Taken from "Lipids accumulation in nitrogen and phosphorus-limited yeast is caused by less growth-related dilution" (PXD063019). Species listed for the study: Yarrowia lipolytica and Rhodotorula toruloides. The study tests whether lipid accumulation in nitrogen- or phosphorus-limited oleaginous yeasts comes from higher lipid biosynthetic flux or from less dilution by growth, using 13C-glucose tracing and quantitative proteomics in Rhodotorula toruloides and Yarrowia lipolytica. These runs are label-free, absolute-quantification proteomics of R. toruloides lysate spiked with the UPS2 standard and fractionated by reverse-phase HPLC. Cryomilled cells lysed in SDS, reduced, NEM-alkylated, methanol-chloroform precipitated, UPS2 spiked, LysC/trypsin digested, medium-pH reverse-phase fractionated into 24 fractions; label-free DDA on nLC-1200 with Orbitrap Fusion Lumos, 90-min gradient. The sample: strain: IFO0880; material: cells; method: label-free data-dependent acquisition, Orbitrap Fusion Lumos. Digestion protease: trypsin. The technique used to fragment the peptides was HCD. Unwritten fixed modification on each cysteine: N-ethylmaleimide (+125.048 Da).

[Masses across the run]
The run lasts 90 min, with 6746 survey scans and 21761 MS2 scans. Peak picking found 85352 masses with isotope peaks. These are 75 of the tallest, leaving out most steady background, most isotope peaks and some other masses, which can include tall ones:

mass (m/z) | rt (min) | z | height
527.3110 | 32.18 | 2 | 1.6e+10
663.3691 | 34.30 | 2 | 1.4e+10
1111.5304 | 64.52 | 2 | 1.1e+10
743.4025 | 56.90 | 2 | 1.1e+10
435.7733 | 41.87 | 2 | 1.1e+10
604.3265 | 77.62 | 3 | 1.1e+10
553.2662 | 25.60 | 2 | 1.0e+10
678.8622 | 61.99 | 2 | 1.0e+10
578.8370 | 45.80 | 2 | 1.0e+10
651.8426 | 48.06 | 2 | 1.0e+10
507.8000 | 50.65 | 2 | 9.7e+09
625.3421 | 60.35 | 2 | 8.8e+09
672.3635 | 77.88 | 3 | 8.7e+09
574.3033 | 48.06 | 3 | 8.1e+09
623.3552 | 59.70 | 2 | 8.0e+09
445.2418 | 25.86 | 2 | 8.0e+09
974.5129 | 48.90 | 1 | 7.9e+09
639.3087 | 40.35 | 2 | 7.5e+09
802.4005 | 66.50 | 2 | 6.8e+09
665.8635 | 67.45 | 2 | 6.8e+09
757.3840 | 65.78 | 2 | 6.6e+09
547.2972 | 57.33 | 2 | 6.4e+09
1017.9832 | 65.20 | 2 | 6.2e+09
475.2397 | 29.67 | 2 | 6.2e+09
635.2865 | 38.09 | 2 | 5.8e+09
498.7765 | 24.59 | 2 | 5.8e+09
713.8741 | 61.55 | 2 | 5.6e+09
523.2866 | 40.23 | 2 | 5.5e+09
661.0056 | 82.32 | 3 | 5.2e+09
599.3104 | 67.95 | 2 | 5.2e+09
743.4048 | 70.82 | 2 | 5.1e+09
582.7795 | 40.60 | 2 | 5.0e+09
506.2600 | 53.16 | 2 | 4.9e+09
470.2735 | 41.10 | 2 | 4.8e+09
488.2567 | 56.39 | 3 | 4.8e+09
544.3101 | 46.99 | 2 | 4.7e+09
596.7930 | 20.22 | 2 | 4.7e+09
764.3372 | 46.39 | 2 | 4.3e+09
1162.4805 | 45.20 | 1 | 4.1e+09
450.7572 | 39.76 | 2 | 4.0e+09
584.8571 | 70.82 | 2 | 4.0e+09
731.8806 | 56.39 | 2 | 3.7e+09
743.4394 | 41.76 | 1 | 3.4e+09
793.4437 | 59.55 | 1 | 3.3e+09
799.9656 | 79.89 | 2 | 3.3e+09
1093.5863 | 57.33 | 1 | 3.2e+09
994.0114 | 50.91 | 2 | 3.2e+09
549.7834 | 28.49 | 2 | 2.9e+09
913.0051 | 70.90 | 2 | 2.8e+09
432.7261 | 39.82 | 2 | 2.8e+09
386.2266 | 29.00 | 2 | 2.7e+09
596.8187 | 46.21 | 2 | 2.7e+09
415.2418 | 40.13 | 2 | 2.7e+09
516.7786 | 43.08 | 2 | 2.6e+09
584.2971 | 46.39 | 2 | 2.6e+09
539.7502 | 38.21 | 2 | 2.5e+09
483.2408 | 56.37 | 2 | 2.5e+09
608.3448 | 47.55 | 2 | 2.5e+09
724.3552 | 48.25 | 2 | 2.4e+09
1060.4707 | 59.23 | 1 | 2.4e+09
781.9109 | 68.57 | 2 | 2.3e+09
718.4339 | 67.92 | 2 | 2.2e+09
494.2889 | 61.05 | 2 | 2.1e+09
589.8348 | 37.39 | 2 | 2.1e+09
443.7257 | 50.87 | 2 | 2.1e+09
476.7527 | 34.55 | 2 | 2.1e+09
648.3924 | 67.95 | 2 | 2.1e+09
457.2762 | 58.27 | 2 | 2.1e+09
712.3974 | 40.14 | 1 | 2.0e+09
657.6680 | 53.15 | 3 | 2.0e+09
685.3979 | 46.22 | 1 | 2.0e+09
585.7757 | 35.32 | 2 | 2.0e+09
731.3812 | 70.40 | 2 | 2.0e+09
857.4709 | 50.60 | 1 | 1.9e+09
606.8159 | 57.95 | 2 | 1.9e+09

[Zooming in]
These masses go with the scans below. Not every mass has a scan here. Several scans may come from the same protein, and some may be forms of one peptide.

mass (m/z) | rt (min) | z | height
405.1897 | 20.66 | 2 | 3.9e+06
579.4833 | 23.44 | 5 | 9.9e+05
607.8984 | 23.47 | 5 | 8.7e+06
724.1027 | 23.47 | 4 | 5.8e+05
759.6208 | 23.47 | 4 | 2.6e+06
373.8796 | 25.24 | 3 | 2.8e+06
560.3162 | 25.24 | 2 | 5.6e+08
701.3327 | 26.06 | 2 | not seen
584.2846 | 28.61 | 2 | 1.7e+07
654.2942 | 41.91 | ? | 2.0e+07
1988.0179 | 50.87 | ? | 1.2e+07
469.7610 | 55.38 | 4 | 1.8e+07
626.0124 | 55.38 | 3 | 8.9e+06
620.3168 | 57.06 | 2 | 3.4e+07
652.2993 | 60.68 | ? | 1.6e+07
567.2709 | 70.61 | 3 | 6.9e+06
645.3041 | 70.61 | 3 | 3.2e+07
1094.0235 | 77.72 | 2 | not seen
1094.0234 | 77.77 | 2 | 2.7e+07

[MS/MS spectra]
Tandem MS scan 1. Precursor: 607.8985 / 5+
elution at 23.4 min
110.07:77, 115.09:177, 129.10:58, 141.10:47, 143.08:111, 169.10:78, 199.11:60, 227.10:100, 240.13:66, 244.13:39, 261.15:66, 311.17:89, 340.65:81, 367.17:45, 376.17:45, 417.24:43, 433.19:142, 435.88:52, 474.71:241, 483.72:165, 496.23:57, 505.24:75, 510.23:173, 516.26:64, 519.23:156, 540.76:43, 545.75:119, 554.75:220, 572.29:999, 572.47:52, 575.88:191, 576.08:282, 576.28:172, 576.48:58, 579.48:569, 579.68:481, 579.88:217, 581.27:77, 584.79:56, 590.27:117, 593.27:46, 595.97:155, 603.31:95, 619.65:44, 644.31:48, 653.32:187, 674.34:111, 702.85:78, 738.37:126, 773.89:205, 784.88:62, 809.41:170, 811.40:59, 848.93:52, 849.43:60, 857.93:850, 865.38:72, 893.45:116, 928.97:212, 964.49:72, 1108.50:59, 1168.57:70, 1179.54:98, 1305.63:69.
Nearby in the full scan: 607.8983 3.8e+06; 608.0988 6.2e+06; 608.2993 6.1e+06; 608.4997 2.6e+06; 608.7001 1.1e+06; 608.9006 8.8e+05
Sequence: AAPETQHSANTAAAPAAAVHTQQHAGEGVNK
Estimated probability: 0.99
Alternative assignments: none found
From: BY PROTMAP: gi|647399240|emb|CDR43805.1| RHTO0S08e06018g1_1 [Rhodosporidium toruloides] (FGENESH: predicted gene_5.502, A0A0K3CIN7)
Interpreted peaks: H immonium at 110.07 | a2 at 115.09 | y1-H2O at 129.10 | int. AP-CO at 141.10 | b2 at 143.08 | int. AP at 169.10 | int. PE-CO at 199.11 | int. PE at 227.10 | b3 at 240.13 | y2-NH3 at 244.13 | y2 at 261.15 | int. AAAP at 311.17 | y4 at 417.24 | y12^3 at 435.88 | y15^3 at 516.26 | b11-H2O^2 at 545.75 | b11^2 at 554.75 | y17^3 at 572.29 | y11-NH3^2 at 576.28 | y29^5 at 579.48 | y29^5+i at 579.68 | y29^5+2i at 579.88 | y11^2 at 584.79 | b12^2 at 590.27 | int. PETQH at 593.27 | y18^3 at 595.97 | y6 at 603.31 | y19^3 at 619.65 | y12-H2O^2 at 644.31 | y12^2 at 653.32 | y7 at 674.34 | y13^2 at 702.85 | y14^2 at 738.37 | y15^2 at 773.89 | y16^2 at 809.41 | y8 at 811.40 | y17-H2O^2 at 848.93 | y17-NH3^2 at 849.43 | y17^2 at 857.93 | y18^2 at 893.45 | y19^2 at 928.97 | y20^2 at 964.49 | b11 at 1108.50 | y11 at 1168.57 | b12 at 1179.54 | y12 at 1305.63

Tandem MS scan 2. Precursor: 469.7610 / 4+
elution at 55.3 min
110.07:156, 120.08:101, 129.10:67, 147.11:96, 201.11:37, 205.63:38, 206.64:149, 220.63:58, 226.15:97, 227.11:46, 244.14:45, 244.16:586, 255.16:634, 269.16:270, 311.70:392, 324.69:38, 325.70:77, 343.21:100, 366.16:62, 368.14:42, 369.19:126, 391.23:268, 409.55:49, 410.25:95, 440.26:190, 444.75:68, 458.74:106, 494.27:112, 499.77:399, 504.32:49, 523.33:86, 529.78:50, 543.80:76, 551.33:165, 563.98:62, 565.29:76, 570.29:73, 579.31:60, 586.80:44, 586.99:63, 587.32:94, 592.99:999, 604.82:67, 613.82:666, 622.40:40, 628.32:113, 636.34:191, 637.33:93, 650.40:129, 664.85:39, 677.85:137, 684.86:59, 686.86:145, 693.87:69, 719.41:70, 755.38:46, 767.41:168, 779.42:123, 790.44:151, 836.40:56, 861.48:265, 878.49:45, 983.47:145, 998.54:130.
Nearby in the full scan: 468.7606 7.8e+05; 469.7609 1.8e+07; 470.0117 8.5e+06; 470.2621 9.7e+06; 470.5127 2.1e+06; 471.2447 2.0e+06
Sequence: VSRPPLPMHAANTLFPK
Estimated probability: 0.99
Alternative assignments: none found
From: BY PROTMAP: gi|342320734|gb|EGU12673.1| Proteophosphoglycan ppg4 [Rhodotorula glutinis ATCC 204091] (FGENESH: predicted gene_1.530, A0A0K3C4U4)
Interpreted peaks: H immonium at 110.07 | F immonium at 120.08 | y1-H2O at 129.10 | y1 at 147.11 | b4^2 at 220.63 | y2-H2O at 226.15 | int. SR at 244.14 | y2 at 244.16 | b5^2 at 269.16 | b6^2 at 325.70 | b3 at 343.21 | int. PMH at 366.16 | y3 at 391.23 | y11^3 at 409.55 | b4 at 440.26 | y9^2 at 499.77 | y4 at 504.32 | b10^2 at 543.80 | y15^3 at 563.98 | y10^2 at 565.29 | b11^2 at 579.31 | y16^3 at 592.99 | y11-H2O^2 at 604.82 | y11^2 at 613.82 | a6 at 622.40 | b12^2 at 636.34 | b6 at 650.40 | b13-H2O^2 at 677.85 | b13^2 at 686.86 | y6 at 719.41 | y14^2 at 767.41 | y7 at 790.44 | y8 at 861.48 | b8 at 878.49 | y9 at 998.54

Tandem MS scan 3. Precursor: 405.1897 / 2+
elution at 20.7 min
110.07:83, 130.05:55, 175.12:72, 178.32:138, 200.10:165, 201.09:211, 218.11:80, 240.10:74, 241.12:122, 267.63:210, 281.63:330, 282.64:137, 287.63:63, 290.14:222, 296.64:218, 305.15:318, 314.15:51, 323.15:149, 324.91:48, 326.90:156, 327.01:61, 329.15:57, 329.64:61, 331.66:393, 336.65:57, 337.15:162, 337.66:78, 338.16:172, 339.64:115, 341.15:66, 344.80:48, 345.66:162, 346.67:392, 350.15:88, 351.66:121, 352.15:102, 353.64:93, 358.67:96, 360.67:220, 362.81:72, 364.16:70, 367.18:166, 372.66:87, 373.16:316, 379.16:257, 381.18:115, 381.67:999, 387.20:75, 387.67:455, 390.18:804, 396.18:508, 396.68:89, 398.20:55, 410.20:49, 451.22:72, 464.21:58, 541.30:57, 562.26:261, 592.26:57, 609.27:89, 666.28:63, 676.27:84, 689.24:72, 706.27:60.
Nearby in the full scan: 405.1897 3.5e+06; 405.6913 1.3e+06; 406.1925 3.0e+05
Sequence: unknown

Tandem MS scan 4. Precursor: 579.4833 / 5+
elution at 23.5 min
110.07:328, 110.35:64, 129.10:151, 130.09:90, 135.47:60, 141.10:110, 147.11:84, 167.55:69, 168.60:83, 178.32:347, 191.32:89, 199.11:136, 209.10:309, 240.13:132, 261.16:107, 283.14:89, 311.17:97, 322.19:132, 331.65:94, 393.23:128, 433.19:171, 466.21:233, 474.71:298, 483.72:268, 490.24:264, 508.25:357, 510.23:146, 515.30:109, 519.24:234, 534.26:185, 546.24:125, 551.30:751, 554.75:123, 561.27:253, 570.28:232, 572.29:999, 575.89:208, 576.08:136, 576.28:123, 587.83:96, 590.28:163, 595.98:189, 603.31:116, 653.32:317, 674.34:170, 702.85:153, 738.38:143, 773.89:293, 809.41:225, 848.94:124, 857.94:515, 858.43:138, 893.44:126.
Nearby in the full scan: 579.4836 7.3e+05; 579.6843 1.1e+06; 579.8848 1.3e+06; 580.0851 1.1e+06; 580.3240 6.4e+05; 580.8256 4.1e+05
Relative to scan 1, the neutral mass is about 142.08 Da lighter. The two peak together, so the shorter may have broken off the longer in the ion source. Shared peaks include scan 1's y13^2, y14^2, y15^2, y16^2, y17^2, y17^3, y18^2 and y18^3. Moved by the same mass, divided by the ion's charge: scan 1's b11^2 to 483.72 (b9^2 here), b12^2 to 519.24 (b10^2 here).
Sequence: PETQHSANTAAAPAAAVHTQQHAGEGVNK
Estimated probability: 0.99
Alternative assignments: none found
From: BY PROTMAP: gi|647399240|emb|CDR43805.1| RHTO0S08e06018g1_1 [Rhodosporidium toruloides] (FGENESH: predicted gene_5.502, A0A0K3CIN7)
Interpreted peaks: H immonium at 110.07 | y1-H2O at 129.10 | y1-NH3 at 130.09 | y1 at 147.11 | a2 at 199.11 | int. HA at 209.10 | int. AAP at 240.13 | y2 at 261.16 | int. AAAP at 311.17 | b6-H2O^2 at 331.65 | b8^2 at 433.19 | b9-H2O^2 at 474.71 | b9^2 at 483.72 | b10-H2O^2 at 510.23 | b10^2 at 519.24 | y10^2 at 534.26 | b11-NH3^2 at 546.24 | b11^2 at 554.75 | y17^3 at 572.29 | parent-H2O^5 at 575.89 | parent-NH3^5 at 576.08 | y11-NH3^2 at 576.28 | b12^2 at 590.28 | y18^3 at 595.98 | y6 at 603.31 | y12^2 at 653.32 | y7 at 674.34 | y13^2 at 702.85 | y14^2 at 738.38 | y15^2 at 773.89 | y16^2 at 809.41 | y17-H2O^2 at 848.94 | y17^2 at 857.94 | y18^2 at 893.44

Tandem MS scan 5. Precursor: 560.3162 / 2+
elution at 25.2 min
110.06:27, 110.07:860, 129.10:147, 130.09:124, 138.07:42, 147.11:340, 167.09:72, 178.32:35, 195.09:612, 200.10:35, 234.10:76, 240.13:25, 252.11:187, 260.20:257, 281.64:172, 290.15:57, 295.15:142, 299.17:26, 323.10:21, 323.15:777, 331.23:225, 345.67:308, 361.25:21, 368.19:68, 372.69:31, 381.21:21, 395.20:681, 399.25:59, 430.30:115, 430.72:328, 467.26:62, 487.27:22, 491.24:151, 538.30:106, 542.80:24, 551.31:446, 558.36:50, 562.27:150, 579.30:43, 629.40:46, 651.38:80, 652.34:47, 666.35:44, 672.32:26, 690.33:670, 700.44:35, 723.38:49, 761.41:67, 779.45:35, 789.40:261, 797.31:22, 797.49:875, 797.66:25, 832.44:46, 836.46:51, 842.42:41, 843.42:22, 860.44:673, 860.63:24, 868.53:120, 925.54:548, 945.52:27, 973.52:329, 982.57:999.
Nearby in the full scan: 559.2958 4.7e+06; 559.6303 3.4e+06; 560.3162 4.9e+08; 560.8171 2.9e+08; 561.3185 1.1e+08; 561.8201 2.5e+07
Sequence: HGGAPAAQVAIK
Estimated probability: 0.99
Alternative assignments: none found
From: BY PROTMAP: gi|647399240|emb|CDR43805.1| RHTO0S08e06018g1_1 [Rhodosporidium toruloides] (FGENESH: predicted gene_5.502, A0A0K3CIN7)
Interpreted peaks: H immonium at 110.07 | y1-H2O at 129.10 | y1-NH3 at 130.09 | y1 at 147.11 | a2 at 167.09 | b2 at 195.09 | int. AQ at 200.10 | b3-H2O at 234.10 | int. APA at 240.13 | b3 at 252.11 | y2 at 260.20 | b7^2 at 281.64 | a4 at 295.15 | int. AQV at 299.17 | b4 at 323.15 | y3 at 331.23 | b8^2 at 345.67 | int. PAAQ at 368.19 | b9^2 at 395.20 | y8^2 at 399.25 | y4 at 430.30 | b10^2 at 430.72 | int. PAAQV at 467.26 | b11^2 at 487.27 | b6 at 491.24 | int. PAAQVA at 538.30 | parent-H2O^2 at 551.31 | y5 at 558.36 | b7 at 562.27 | y6 at 629.40 | b8-H2O at 672.32 | b8 at 690.33 | y7 at 700.44 | a9 at 761.41 | b9 at 789.40 | y8 at 797.49 | a10 at 832.44 | b10-H2O at 842.42 | b10-NH3 at 843.42 | b10 at 860.44 | y9 at 868.53 | y10 at 925.54 | a11 at 945.52 | b11 at 973.52 | y11 at 982.57

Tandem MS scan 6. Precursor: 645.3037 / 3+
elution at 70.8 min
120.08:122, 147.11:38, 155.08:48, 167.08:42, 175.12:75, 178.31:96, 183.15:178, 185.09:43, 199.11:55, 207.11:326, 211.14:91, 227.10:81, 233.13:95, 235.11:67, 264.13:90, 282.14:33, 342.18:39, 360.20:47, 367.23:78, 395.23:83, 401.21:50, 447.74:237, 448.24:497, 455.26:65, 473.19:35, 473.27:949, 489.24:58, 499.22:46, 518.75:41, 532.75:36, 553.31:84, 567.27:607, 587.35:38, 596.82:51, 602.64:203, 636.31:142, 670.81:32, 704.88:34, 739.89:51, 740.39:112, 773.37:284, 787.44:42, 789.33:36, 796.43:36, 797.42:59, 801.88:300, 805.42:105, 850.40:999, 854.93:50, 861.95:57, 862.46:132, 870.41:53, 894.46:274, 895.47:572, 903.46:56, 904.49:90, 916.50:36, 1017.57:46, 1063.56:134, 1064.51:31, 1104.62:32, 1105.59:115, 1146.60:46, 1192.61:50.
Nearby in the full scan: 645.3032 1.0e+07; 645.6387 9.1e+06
Sequence: SFPGPRPPCSFFEANR
Estimated probability: 0.99
Alternative assignments: none found
From: BY PROTMAP: gi|647399240|emb|CDR43805.1| RHTO0S08e06018g1_1 [Rhodosporidium toruloides] (FGENESH: predicted gene_5.502, A0A0K3CIN7)
Interpreted peaks: F immonium at 120.08 | y1 at 175.12 | a2 at 207.11 | b2 at 235.11 | y3 at 360.20 | y4 at 489.24 | b9^2 at 532.75 | b10-H2O^2 at 567.27 | y5 at 636.31 | y12^2 at 773.37 | y13^2 at 801.88 | y14^2 at 850.40 | y7 at 870.41 | b9 at 1064.51

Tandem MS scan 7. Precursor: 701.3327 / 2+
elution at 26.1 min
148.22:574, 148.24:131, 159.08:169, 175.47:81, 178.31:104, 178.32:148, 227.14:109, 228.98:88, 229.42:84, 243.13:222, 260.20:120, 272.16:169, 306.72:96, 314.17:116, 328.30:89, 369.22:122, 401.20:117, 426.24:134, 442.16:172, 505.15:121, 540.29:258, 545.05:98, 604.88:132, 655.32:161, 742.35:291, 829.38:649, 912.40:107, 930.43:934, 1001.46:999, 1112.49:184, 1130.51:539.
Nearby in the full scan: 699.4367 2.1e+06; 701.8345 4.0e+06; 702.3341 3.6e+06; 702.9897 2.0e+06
Sequence: SALEATSSDNGPPR
Estimated probability: 0.99
Alternative assignments: none found
From: Inositol hexakisphosphate and diphosphoinositol-pentakisphosphate kinase (AAT19DRAFT_10341, A0A2T0A0H9)
Interpreted peaks: b2 at 159.08 | int. LE at 243.13 | b3 at 272.16 | int. ALE at 314.17 | y3 at 369.22 | b4 at 401.20 | y4 at 426.24 | y5 at 540.29 | y6 at 655.32 | y7 at 742.35 | y8 at 829.38 | y9 at 930.43 | y10 at 1001.46 | b12-H2O at 1112.49 | b12 at 1130.51

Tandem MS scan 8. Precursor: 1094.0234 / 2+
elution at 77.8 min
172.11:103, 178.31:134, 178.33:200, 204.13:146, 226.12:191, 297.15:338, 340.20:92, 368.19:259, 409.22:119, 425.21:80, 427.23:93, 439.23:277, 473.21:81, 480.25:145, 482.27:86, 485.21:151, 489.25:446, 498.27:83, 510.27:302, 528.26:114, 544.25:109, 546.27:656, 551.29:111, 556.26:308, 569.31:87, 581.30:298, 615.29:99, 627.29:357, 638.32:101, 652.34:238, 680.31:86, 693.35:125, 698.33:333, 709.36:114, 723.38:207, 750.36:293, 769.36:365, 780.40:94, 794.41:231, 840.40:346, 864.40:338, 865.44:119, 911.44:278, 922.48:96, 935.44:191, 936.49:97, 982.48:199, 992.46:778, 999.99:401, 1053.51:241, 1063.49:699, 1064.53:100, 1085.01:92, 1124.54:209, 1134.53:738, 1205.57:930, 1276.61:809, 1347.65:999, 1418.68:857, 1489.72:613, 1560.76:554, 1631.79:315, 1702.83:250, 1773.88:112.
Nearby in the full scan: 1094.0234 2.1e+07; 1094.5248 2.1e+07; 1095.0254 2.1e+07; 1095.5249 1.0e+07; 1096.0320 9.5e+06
Sequence: GMPGAAAAAAAAAAAAGANGFGPGMGK
Estimated probability: 0.99
Alternative assignments: none found
From: BY PROTMAP: gi|647399240|emb|CDR43805.1| RHTO0S08e06018g1_1 [Rhodosporidium toruloides] (FGENESH: predicted gene_5.502, A0A0K3CIN7)
Interpreted peaks: y2 at 204.13 | int. PGA at 226.12 | int. PGAA at 297.15 | int. PGAAA at 368.19 | int. PGAAAA at 439.23 | b6 at 485.21 | y5 at 489.25 | a7 at 528.26 | y6 at 546.27 | b7 at 556.26 | b8 at 627.29 | b9-H2O at 680.31 | b9 at 698.33 | y8 at 750.36 | b10 at 769.36 | b11 at 840.40 | y9 at 864.40 | b12 at 911.44 | y10 at 935.44 | b13 at 982.48 | y11 at 992.46 | y25^2 at 999.99 | b14 at 1053.51 | y12 at 1063.49 | b15 at 1124.54 | y13 at 1134.53 | y14 at 1205.57 | y15 at 1276.61 | y16 at 1347.65 | y17 at 1418.68 | y18 at 1489.72 | y19 at 1560.76 | y20 at 1631.79 | y21 at 1702.83 | y22 at 1773.88

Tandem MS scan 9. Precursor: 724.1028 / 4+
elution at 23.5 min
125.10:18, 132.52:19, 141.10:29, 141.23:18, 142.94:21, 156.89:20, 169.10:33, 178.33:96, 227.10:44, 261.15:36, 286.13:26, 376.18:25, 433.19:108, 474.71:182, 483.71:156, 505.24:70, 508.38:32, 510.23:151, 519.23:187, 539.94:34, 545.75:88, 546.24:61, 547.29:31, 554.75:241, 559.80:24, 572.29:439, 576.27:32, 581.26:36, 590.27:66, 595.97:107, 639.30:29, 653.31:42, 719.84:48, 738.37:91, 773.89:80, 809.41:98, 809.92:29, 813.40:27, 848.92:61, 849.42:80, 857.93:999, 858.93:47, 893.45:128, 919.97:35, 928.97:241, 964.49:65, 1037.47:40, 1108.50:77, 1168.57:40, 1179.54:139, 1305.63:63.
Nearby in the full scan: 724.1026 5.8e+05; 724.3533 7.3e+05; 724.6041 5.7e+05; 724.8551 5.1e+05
The same neutral mass as scan 4, in a different charge state and at about the same time. The peaks in common include scan 4's y12^2, y14^2, y15^2, y16^2, y17^2, y17^3, y18^2 and y18^3.
Sequence: PETQHSANTAAAPAAAVHTQQHAGEGVNK
Estimated probability: 0.99
Alternative assignments: none found
From: BY PROTMAP: gi|647399240|emb|CDR43805.1| RHTO0S08e06018g1_1 [Rhodosporidium toruloides] (FGENESH: predicted gene_5.502, A0A0K3CIN7)
Interpreted peaks: int. AP-CO at 141.10 | int. AP at 169.10 | b2 at 227.10 | y2 at 261.15 | b7^2 at 376.18 | b8^2 at 433.19 | b9-H2O^2 at 474.71 | b9^2 at 483.71 | b10-H2O^2 at 510.23 | b10^2 at 519.23 | y16^3 at 539.94 | b11-H2O^2 at 545.75 | b11-NH3^2 at 546.24 | b11^2 at 554.75 | y17^3 at 572.29 | y11-NH3^2 at 576.27 | b12-H2O^2 at 581.26 | b12^2 at 590.27 | y18^3 at 595.97 | y12^2 at 653.31 | parent-NH3^4 at 719.84 | y14^2 at 738.37 | y15^2 at 773.89 | y16^2 at 809.41 | y25^3 at 813.40 | y17-H2O^2 at 848.92 | y17-NH3^2 at 849.42 | y17^2 at 857.93 | y18^2 at 893.45 | y19-H2O^2 at 919.97 | y19^2 at 928.97 | y20^2 at 964.49 | b10 at 1037.47 | b11 at 1108.50 | y11 at 1168.57 | b12 at 1179.54 | y12 at 1305.63

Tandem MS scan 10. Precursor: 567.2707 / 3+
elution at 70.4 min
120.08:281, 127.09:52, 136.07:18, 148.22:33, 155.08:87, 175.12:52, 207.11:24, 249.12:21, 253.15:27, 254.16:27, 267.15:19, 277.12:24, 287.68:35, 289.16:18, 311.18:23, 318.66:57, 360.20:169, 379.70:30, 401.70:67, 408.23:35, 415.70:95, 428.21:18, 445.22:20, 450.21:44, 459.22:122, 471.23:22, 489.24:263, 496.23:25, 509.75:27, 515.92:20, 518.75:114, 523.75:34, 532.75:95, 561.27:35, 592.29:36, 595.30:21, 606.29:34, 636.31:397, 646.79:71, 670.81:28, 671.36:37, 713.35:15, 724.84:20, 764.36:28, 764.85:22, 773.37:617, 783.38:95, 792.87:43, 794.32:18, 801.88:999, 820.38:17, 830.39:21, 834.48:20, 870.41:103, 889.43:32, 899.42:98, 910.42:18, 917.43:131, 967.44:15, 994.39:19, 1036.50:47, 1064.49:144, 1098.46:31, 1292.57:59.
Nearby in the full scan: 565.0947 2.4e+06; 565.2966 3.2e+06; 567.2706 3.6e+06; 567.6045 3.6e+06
Relative to scan 6, this peptide measures about 234.10 Da lighter. The two peak together, so the shorter may have broken off the longer in the ion source. Shared peaks include that scan's y1, y3, y4, y5, y7, y12^2 and y13^2. Moved by the same mass, divided by the ion's charge: scan 6's b9 to 830.39 (b7 here), b9^2 to 415.70 (b7^2 here).
Sequence: PGPRPPCSFFEANR
Estimated probability: 0.99
Alternative assignments: none found
From: BY PROTMAP: gi|647399240|emb|CDR43805.1| RHTO0S08e06018g1_1 [Rhodosporidium toruloides] (FGENESH: predicted gene_5.502, A0A0K3CIN7)
Interpreted peaks: F immonium at 120.08 | a2 at 127.09 | b2 at 155.08 | y1 at 175.12 | int. FE-CO at 249.12 | b5^2 at 253.15 | int. PR at 254.16 | int. FE at 277.12 | y2 at 289.16 | int. GPR at 311.18 | y5^2 at 318.66 | y3 at 360.20 | b4 at 408.23 | b7^2 at 415.70 | b8-H2O^2 at 450.21 | b8^2 at 459.22 | y4-H2O at 471.23 | y4 at 489.24 | y12^3 at 515.92 | b9-H2O^2 at 523.75 | b9^2 at 532.75 | parent-H2O^3 at 561.27 | b10^2 at 606.29 | y5 at 636.31 | y10^2 at 646.79 | b11^2 at 670.81 | y11^2 at 724.84 | y12-H2O^2 at 764.36 | y12-NH3^2 at 764.85 | y12^2 at 773.37 | y6 at 783.38 | y13-H2O^2 at 792.87 | y13^2 at 801.88 | b7 at 830.39 | y7 at 870.41 | a8 at 889.43 | b8-H2O at 899.42 | b8 at 917.43 | a9 at 1036.50 | b9 at 1064.49 | y8 at 1098.46 | y10 at 1292.57

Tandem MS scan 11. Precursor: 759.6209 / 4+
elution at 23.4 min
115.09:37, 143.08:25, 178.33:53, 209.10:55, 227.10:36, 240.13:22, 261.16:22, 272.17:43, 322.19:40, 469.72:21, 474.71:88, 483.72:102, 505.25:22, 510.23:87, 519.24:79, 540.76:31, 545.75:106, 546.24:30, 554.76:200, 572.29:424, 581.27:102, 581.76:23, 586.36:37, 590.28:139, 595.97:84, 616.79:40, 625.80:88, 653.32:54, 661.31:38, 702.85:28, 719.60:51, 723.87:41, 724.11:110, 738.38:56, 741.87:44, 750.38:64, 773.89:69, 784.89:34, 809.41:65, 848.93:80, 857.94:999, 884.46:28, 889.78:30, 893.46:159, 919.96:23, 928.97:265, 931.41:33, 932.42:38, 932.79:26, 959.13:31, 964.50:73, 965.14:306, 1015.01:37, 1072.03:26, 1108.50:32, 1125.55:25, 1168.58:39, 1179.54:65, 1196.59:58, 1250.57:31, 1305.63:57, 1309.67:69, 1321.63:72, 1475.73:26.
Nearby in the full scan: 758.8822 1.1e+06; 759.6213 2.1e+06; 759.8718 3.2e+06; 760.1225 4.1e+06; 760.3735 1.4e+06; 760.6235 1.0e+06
The same neutral mass as scan 1, at another charge and at about the same time. Recurring here: that scan's y15^2, y16^2, y17^2, y17^3, y18^2, y18^3, y19^2 and y20^2.
Sequence: AAPETQHSANTAAAPAAAVHTQQHAGEGVNK
Estimated probability: 0.99
Alternative assignments: none found
From: BY PROTMAP: gi|647399240|emb|CDR43805.1| RHTO0S08e06018g1_1 [Rhodosporidium toruloides] (FGENESH: predicted gene_5.502, A0A0K3CIN7)
Interpreted peaks: a2 at 115.09 | b2 at 143.08 | int. HA at 209.10 | int. PE at 227.10 | b3 at 240.13 | y2 at 261.16 | b11-H2O^2 at 545.75 | b11-NH3^2 at 546.24 | b11^2 at 554.76 | y17^3 at 572.29 | b12-H2O^2 at 581.27 | b12-NH3^2 at 581.76 | b12^2 at 590.28 | y18^3 at 595.97 | b13-H2O^2 at 616.79 | b13^2 at 625.80 | y12^2 at 653.32 | b14^2 at 661.31 | y13^2 at 702.85 | y29^4 at 724.11 | y14^2 at 738.38 | y30^4 at 741.87 | y15^2 at 773.89 | y16^2 at 809.41 | y17-H2O^2 at 848.93 | y17^2 at 857.94 | y18-H2O^2 at 884.46 | y27^3 at 889.78 | y18^2 at 893.46 | y19-H2O^2 at 919.96 | y19^2 at 928.97 | y28^3 at 932.79 | y20^2 at 964.50 | y29^3 at 965.14 | y21^2 at 1015.01 | y22^2 at 1072.03 | b11 at 1108.50 | y11 at 1168.58 | b12 at 1179.54 | b13 at 1250.57 | y12 at 1305.63 | b14 at 1321.63 | y14 at 1475.73

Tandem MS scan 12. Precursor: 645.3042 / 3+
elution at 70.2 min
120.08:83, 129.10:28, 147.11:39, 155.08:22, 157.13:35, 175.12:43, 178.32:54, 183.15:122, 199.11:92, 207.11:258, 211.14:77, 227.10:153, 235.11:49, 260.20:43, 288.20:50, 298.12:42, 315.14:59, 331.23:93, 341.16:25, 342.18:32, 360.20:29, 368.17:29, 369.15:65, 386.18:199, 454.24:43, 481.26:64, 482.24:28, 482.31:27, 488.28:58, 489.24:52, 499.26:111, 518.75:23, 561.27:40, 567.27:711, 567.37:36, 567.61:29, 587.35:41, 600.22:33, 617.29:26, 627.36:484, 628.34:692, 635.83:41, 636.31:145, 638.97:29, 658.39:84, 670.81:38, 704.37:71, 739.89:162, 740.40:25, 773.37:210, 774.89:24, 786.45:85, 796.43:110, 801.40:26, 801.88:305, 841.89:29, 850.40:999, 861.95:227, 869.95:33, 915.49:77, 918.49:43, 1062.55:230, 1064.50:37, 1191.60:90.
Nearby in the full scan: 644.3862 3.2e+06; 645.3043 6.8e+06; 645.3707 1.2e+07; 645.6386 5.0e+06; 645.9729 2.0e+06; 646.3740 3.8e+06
Same precursor as scan 6. The peaks in common include that scan's b9, y1, y3, y4, y5, y12^2, y13^2 and y14^2.
Sequence: SFPGPRPPCSFFEANR
Estimated probability: 0.99
Alternative assignments: none found
From: BY PROTMAP: gi|647399240|emb|CDR43805.1| RHTO0S08e06018g1_1 [Rhodosporidium toruloides] (FGENESH: predicted gene_5.502, A0A0K3CIN7)
Interpreted peaks: F immonium at 120.08 | int. PG at 155.08 | y1 at 175.12 | a2 at 207.11 | b2 at 235.11 | y3 at 360.20 | y4 at 489.24 | y14^3 at 567.27 | y5 at 636.31 | y12^2 at 773.37 | y13^2 at 801.88 | y14-NH3^2 at 841.89 | y14^2 at 850.40 | b9 at 1064.50

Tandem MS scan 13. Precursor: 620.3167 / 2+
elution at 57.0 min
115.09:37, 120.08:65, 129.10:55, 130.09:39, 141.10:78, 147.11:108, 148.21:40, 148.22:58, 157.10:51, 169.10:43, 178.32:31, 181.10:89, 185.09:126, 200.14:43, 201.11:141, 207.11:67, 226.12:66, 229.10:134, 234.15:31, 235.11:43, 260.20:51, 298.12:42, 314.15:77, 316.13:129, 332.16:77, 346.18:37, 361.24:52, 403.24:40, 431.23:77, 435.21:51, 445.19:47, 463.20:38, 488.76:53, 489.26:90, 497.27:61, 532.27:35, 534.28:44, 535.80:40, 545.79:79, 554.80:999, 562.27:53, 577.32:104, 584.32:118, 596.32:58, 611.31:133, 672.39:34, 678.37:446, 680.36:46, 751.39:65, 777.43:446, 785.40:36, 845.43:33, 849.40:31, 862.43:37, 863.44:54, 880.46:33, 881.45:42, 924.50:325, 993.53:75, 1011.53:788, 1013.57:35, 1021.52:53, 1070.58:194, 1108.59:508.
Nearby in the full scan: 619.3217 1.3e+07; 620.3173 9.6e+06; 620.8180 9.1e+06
Sequence: MPSFVTSETLK
Estimated probability: 0.99
Alternative assignments: none found
From: alpha-1,2-Mannosidase (AAT19DRAFT_11135, A0A2S9ZX85)
Interpreted peaks: F immonium at 120.08 | y1-H2O at 129.10 | y1-NH3 at 130.09 | y1 at 147.11 | int. PS-CO at 157.10 | int. PS at 185.09 | a2 at 201.11 | int. SF-CO at 207.11 | b2 at 229.10 | int. SF at 235.11 | y2 at 260.20 | b3-H2O at 298.12 | int. PSF-H2O at 314.15 | b3 at 316.13 | int. PSF at 332.16 | y3 at 361.24 | int. PSFV at 431.23 | b4-H2O at 445.19 | b4 at 463.20 | y9-H2O^2 at 497.27 | int. PSFVT at 532.27 | y10-H2O^2 at 545.79 | y10^2 at 554.80 | b5 at 562.27 | y5 at 577.32 | parent-H2O^2 at 611.31 | y6 at 678.37 | y7 at 777.43 | y8 at 924.50 | y9-H2O at 993.53 | y9 at 1011.53 | y10 at 1108.59

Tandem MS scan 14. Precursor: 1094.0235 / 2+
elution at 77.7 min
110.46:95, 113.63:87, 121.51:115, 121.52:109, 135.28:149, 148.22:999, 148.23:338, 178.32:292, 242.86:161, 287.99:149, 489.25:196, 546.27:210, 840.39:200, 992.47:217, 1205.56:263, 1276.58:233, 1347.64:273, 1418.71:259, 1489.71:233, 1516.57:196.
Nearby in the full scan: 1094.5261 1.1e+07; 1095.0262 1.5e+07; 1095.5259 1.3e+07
The same precursor as scan 8 and at about the same time. The peaks in common include scan 8's b11, y5, y6, y11, y14, y16, y17 and y18.
Sequence: GMPGAAAAAAAAAAAAGANGFGPGMGK
Estimated probability: 0.90
Alternative assignments: none found
From: BY PROTMAP: gi|647399240|emb|CDR43805.1| RHTO0S08e06018g1_1 [Rhodosporidium toruloides] (FGENESH: predicted gene_5.502, A0A0K3CIN7)
Interpreted peaks: y5 at 489.25 | y6 at 546.27 | b11 at 840.39 | y11 at 992.47 | y14 at 1205.56 | y16 at 1347.64 | y17 at 1418.71 | y18 at 1489.71

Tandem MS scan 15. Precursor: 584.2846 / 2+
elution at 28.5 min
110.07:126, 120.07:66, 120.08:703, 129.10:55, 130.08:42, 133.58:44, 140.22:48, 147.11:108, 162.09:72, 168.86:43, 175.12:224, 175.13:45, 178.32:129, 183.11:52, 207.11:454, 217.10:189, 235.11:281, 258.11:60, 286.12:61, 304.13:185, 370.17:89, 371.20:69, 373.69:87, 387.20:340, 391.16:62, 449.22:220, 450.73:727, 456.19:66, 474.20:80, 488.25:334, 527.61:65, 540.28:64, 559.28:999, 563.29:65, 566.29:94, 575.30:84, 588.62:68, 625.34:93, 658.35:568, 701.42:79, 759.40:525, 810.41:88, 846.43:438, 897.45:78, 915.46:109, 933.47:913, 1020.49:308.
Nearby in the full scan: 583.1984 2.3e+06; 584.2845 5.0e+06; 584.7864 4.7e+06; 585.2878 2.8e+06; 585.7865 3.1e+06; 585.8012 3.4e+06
Sequence: FSSSTVATPDR
Estimated probability: 0.99
Alternative assignments: none found
From: BY PROTMAP: gi|472586742|gb|EMS24261.1| DUF803 domain membrane protein [Rhodosporidium toruloides NP11] gi|647398156|emb|CDR41783.1| RHTO0S06e06216g1_1 [Rhodosporidium toruloides] (FGENESH: predicted gene_3.431, A0A0K3C8Q5)
Interpreted peaks: F immonium at 120.08 | y1 at 175.12 | a2 at 207.11 | b2-H2O at 217.10 | b2 at 235.11 | b3-H2O at 304.13 | y3-NH3 at 370.17 | y7-H2O^2 at 371.20 | y3 at 387.20 | b4-H2O at 391.16 | y4 at 488.25 | y5 at 559.28 | y6 at 658.35 | y7 at 759.40 | y8 at 846.43 | y9-H2O at 915.46 | y9 at 933.47 | y10 at 1020.49

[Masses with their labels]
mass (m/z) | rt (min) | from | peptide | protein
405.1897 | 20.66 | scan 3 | unknown | -
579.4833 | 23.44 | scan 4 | PETQHSANTAAAPAAAVHTQQHAGEGVNK | BY PROTMAP: gi|647399240|emb|CDR43805.1| RHTO0S08e06018g1_1 [Rhodosporidium toruloides] (A0A0K3CIN7)
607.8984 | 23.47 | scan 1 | AAPETQHSANTAAAPAAAVHTQQHAGEGVNK | BY PROTMAP: gi|647399240|emb|CDR43805.1| RHTO0S08e06018g1_1 [Rhodosporidium toruloides] (A0A0K3CIN7)
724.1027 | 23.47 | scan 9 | PETQHSANTAAAPAAAVHTQQHAGEGVNK | BY PROTMAP: gi|647399240|emb|CDR43805.1| RHTO0S08e06018g1_1 [Rhodosporidium toruloides] (A0A0K3CIN7)
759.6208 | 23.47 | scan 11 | AAPETQHSANTAAAPAAAVHTQQHAGEGVNK | BY PROTMAP: gi|647399240|emb|CDR43805.1| RHTO0S08e06018g1_1 [Rhodosporidium toruloides] (A0A0K3CIN7)
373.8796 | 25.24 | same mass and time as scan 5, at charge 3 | HGGAPAAQVAIK | BY PROTMAP: gi|647399240|emb|CDR43805.1| RHTO0S08e06018g1_1 [Rhodosporidium toruloides] (A0A0K3CIN7)
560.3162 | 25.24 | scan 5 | HGGAPAAQVAIK | BY PROTMAP: gi|647399240|emb|CDR43805.1| RHTO0S08e06018g1_1 [Rhodosporidium toruloides] (A0A0K3CIN7)
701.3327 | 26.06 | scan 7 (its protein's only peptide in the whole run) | SALEATSSDNGPPR | Inositol hexakisphosphate and diphosphoinositol-pentakisphosphate kinase (A0A2T0A0H9) (rests on one peptide)
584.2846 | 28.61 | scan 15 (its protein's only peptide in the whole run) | FSSSTVATPDR | BY PROTMAP: gi|472586742|gb|EMS24261.1| DUF803 domain membrane protein [Rhodosporidium toruloides NP11] gi|647398156|emb|CDR41783.1| RHTO0S06e06216g1_1 [Rhodosporidium toruloides] (A0A0K3C8Q5) (rests on one peptide)
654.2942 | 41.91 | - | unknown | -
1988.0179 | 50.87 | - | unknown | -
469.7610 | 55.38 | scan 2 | VSRPPLPMHAANTLFPK | BY PROTMAP: gi|342320734|gb|EGU12673.1| Proteophosphoglycan ppg4 [Rhodotorula glutinis ATCC 204091] (A0A0K3C4U4)
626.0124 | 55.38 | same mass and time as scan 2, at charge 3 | VSRPPLPMHAANTLFPK | BY PROTMAP: gi|342320734|gb|EGU12673.1| Proteophosphoglycan ppg4 [Rhodotorula glutinis ATCC 204091] (A0A0K3C4U4)
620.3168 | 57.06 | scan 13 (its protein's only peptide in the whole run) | MPSFVTSETLK | alpha-1,2-Mannosidase (A0A2S9ZX85) (rests on one peptide)
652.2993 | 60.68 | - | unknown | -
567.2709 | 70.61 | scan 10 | PGPRPPCSFFEANR | BY PROTMAP: gi|647399240|emb|CDR43805.1| RHTO0S08e06018g1_1 [Rhodosporidium toruloides] (A0A0K3CIN7)
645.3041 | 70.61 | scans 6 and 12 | SFPGPRPPCSFFEANR | BY PROTMAP: gi|647399240|emb|CDR43805.1| RHTO0S08e06018g1_1 [Rhodosporidium toruloides] (A0A0K3CIN7)
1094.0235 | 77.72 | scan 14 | GMPGAAAAAAAAAAAAGANGFGPGMGK | BY PROTMAP: gi|647399240|emb|CDR43805.1| RHTO0S08e06018g1_1 [Rhodosporidium toruloides] (A0A0K3CIN7)
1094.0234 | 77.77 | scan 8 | GMPGAAAAAAAAAAAAGANGFGPGMGK | BY PROTMAP: gi|647399240|emb|CDR43805.1| RHTO0S08e06018g1_1 [Rhodosporidium toruloides] (A0A0K3CIN7)

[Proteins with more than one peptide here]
- Scans 1, 4, 5, 6, 8, 9, 10, 11, 12 and 14: 6 peptides of BY PROTMAP: gi|647399240|emb|CDR43805.1| RHTO0S08e06018g1_1 [Rhodosporidium toruloides] (FGENESH: predicted gene_5.502, A0A0K3CIN7). These scans cover residues 3-33, 402-428, 431-446 and 855-866 of its 867 residues.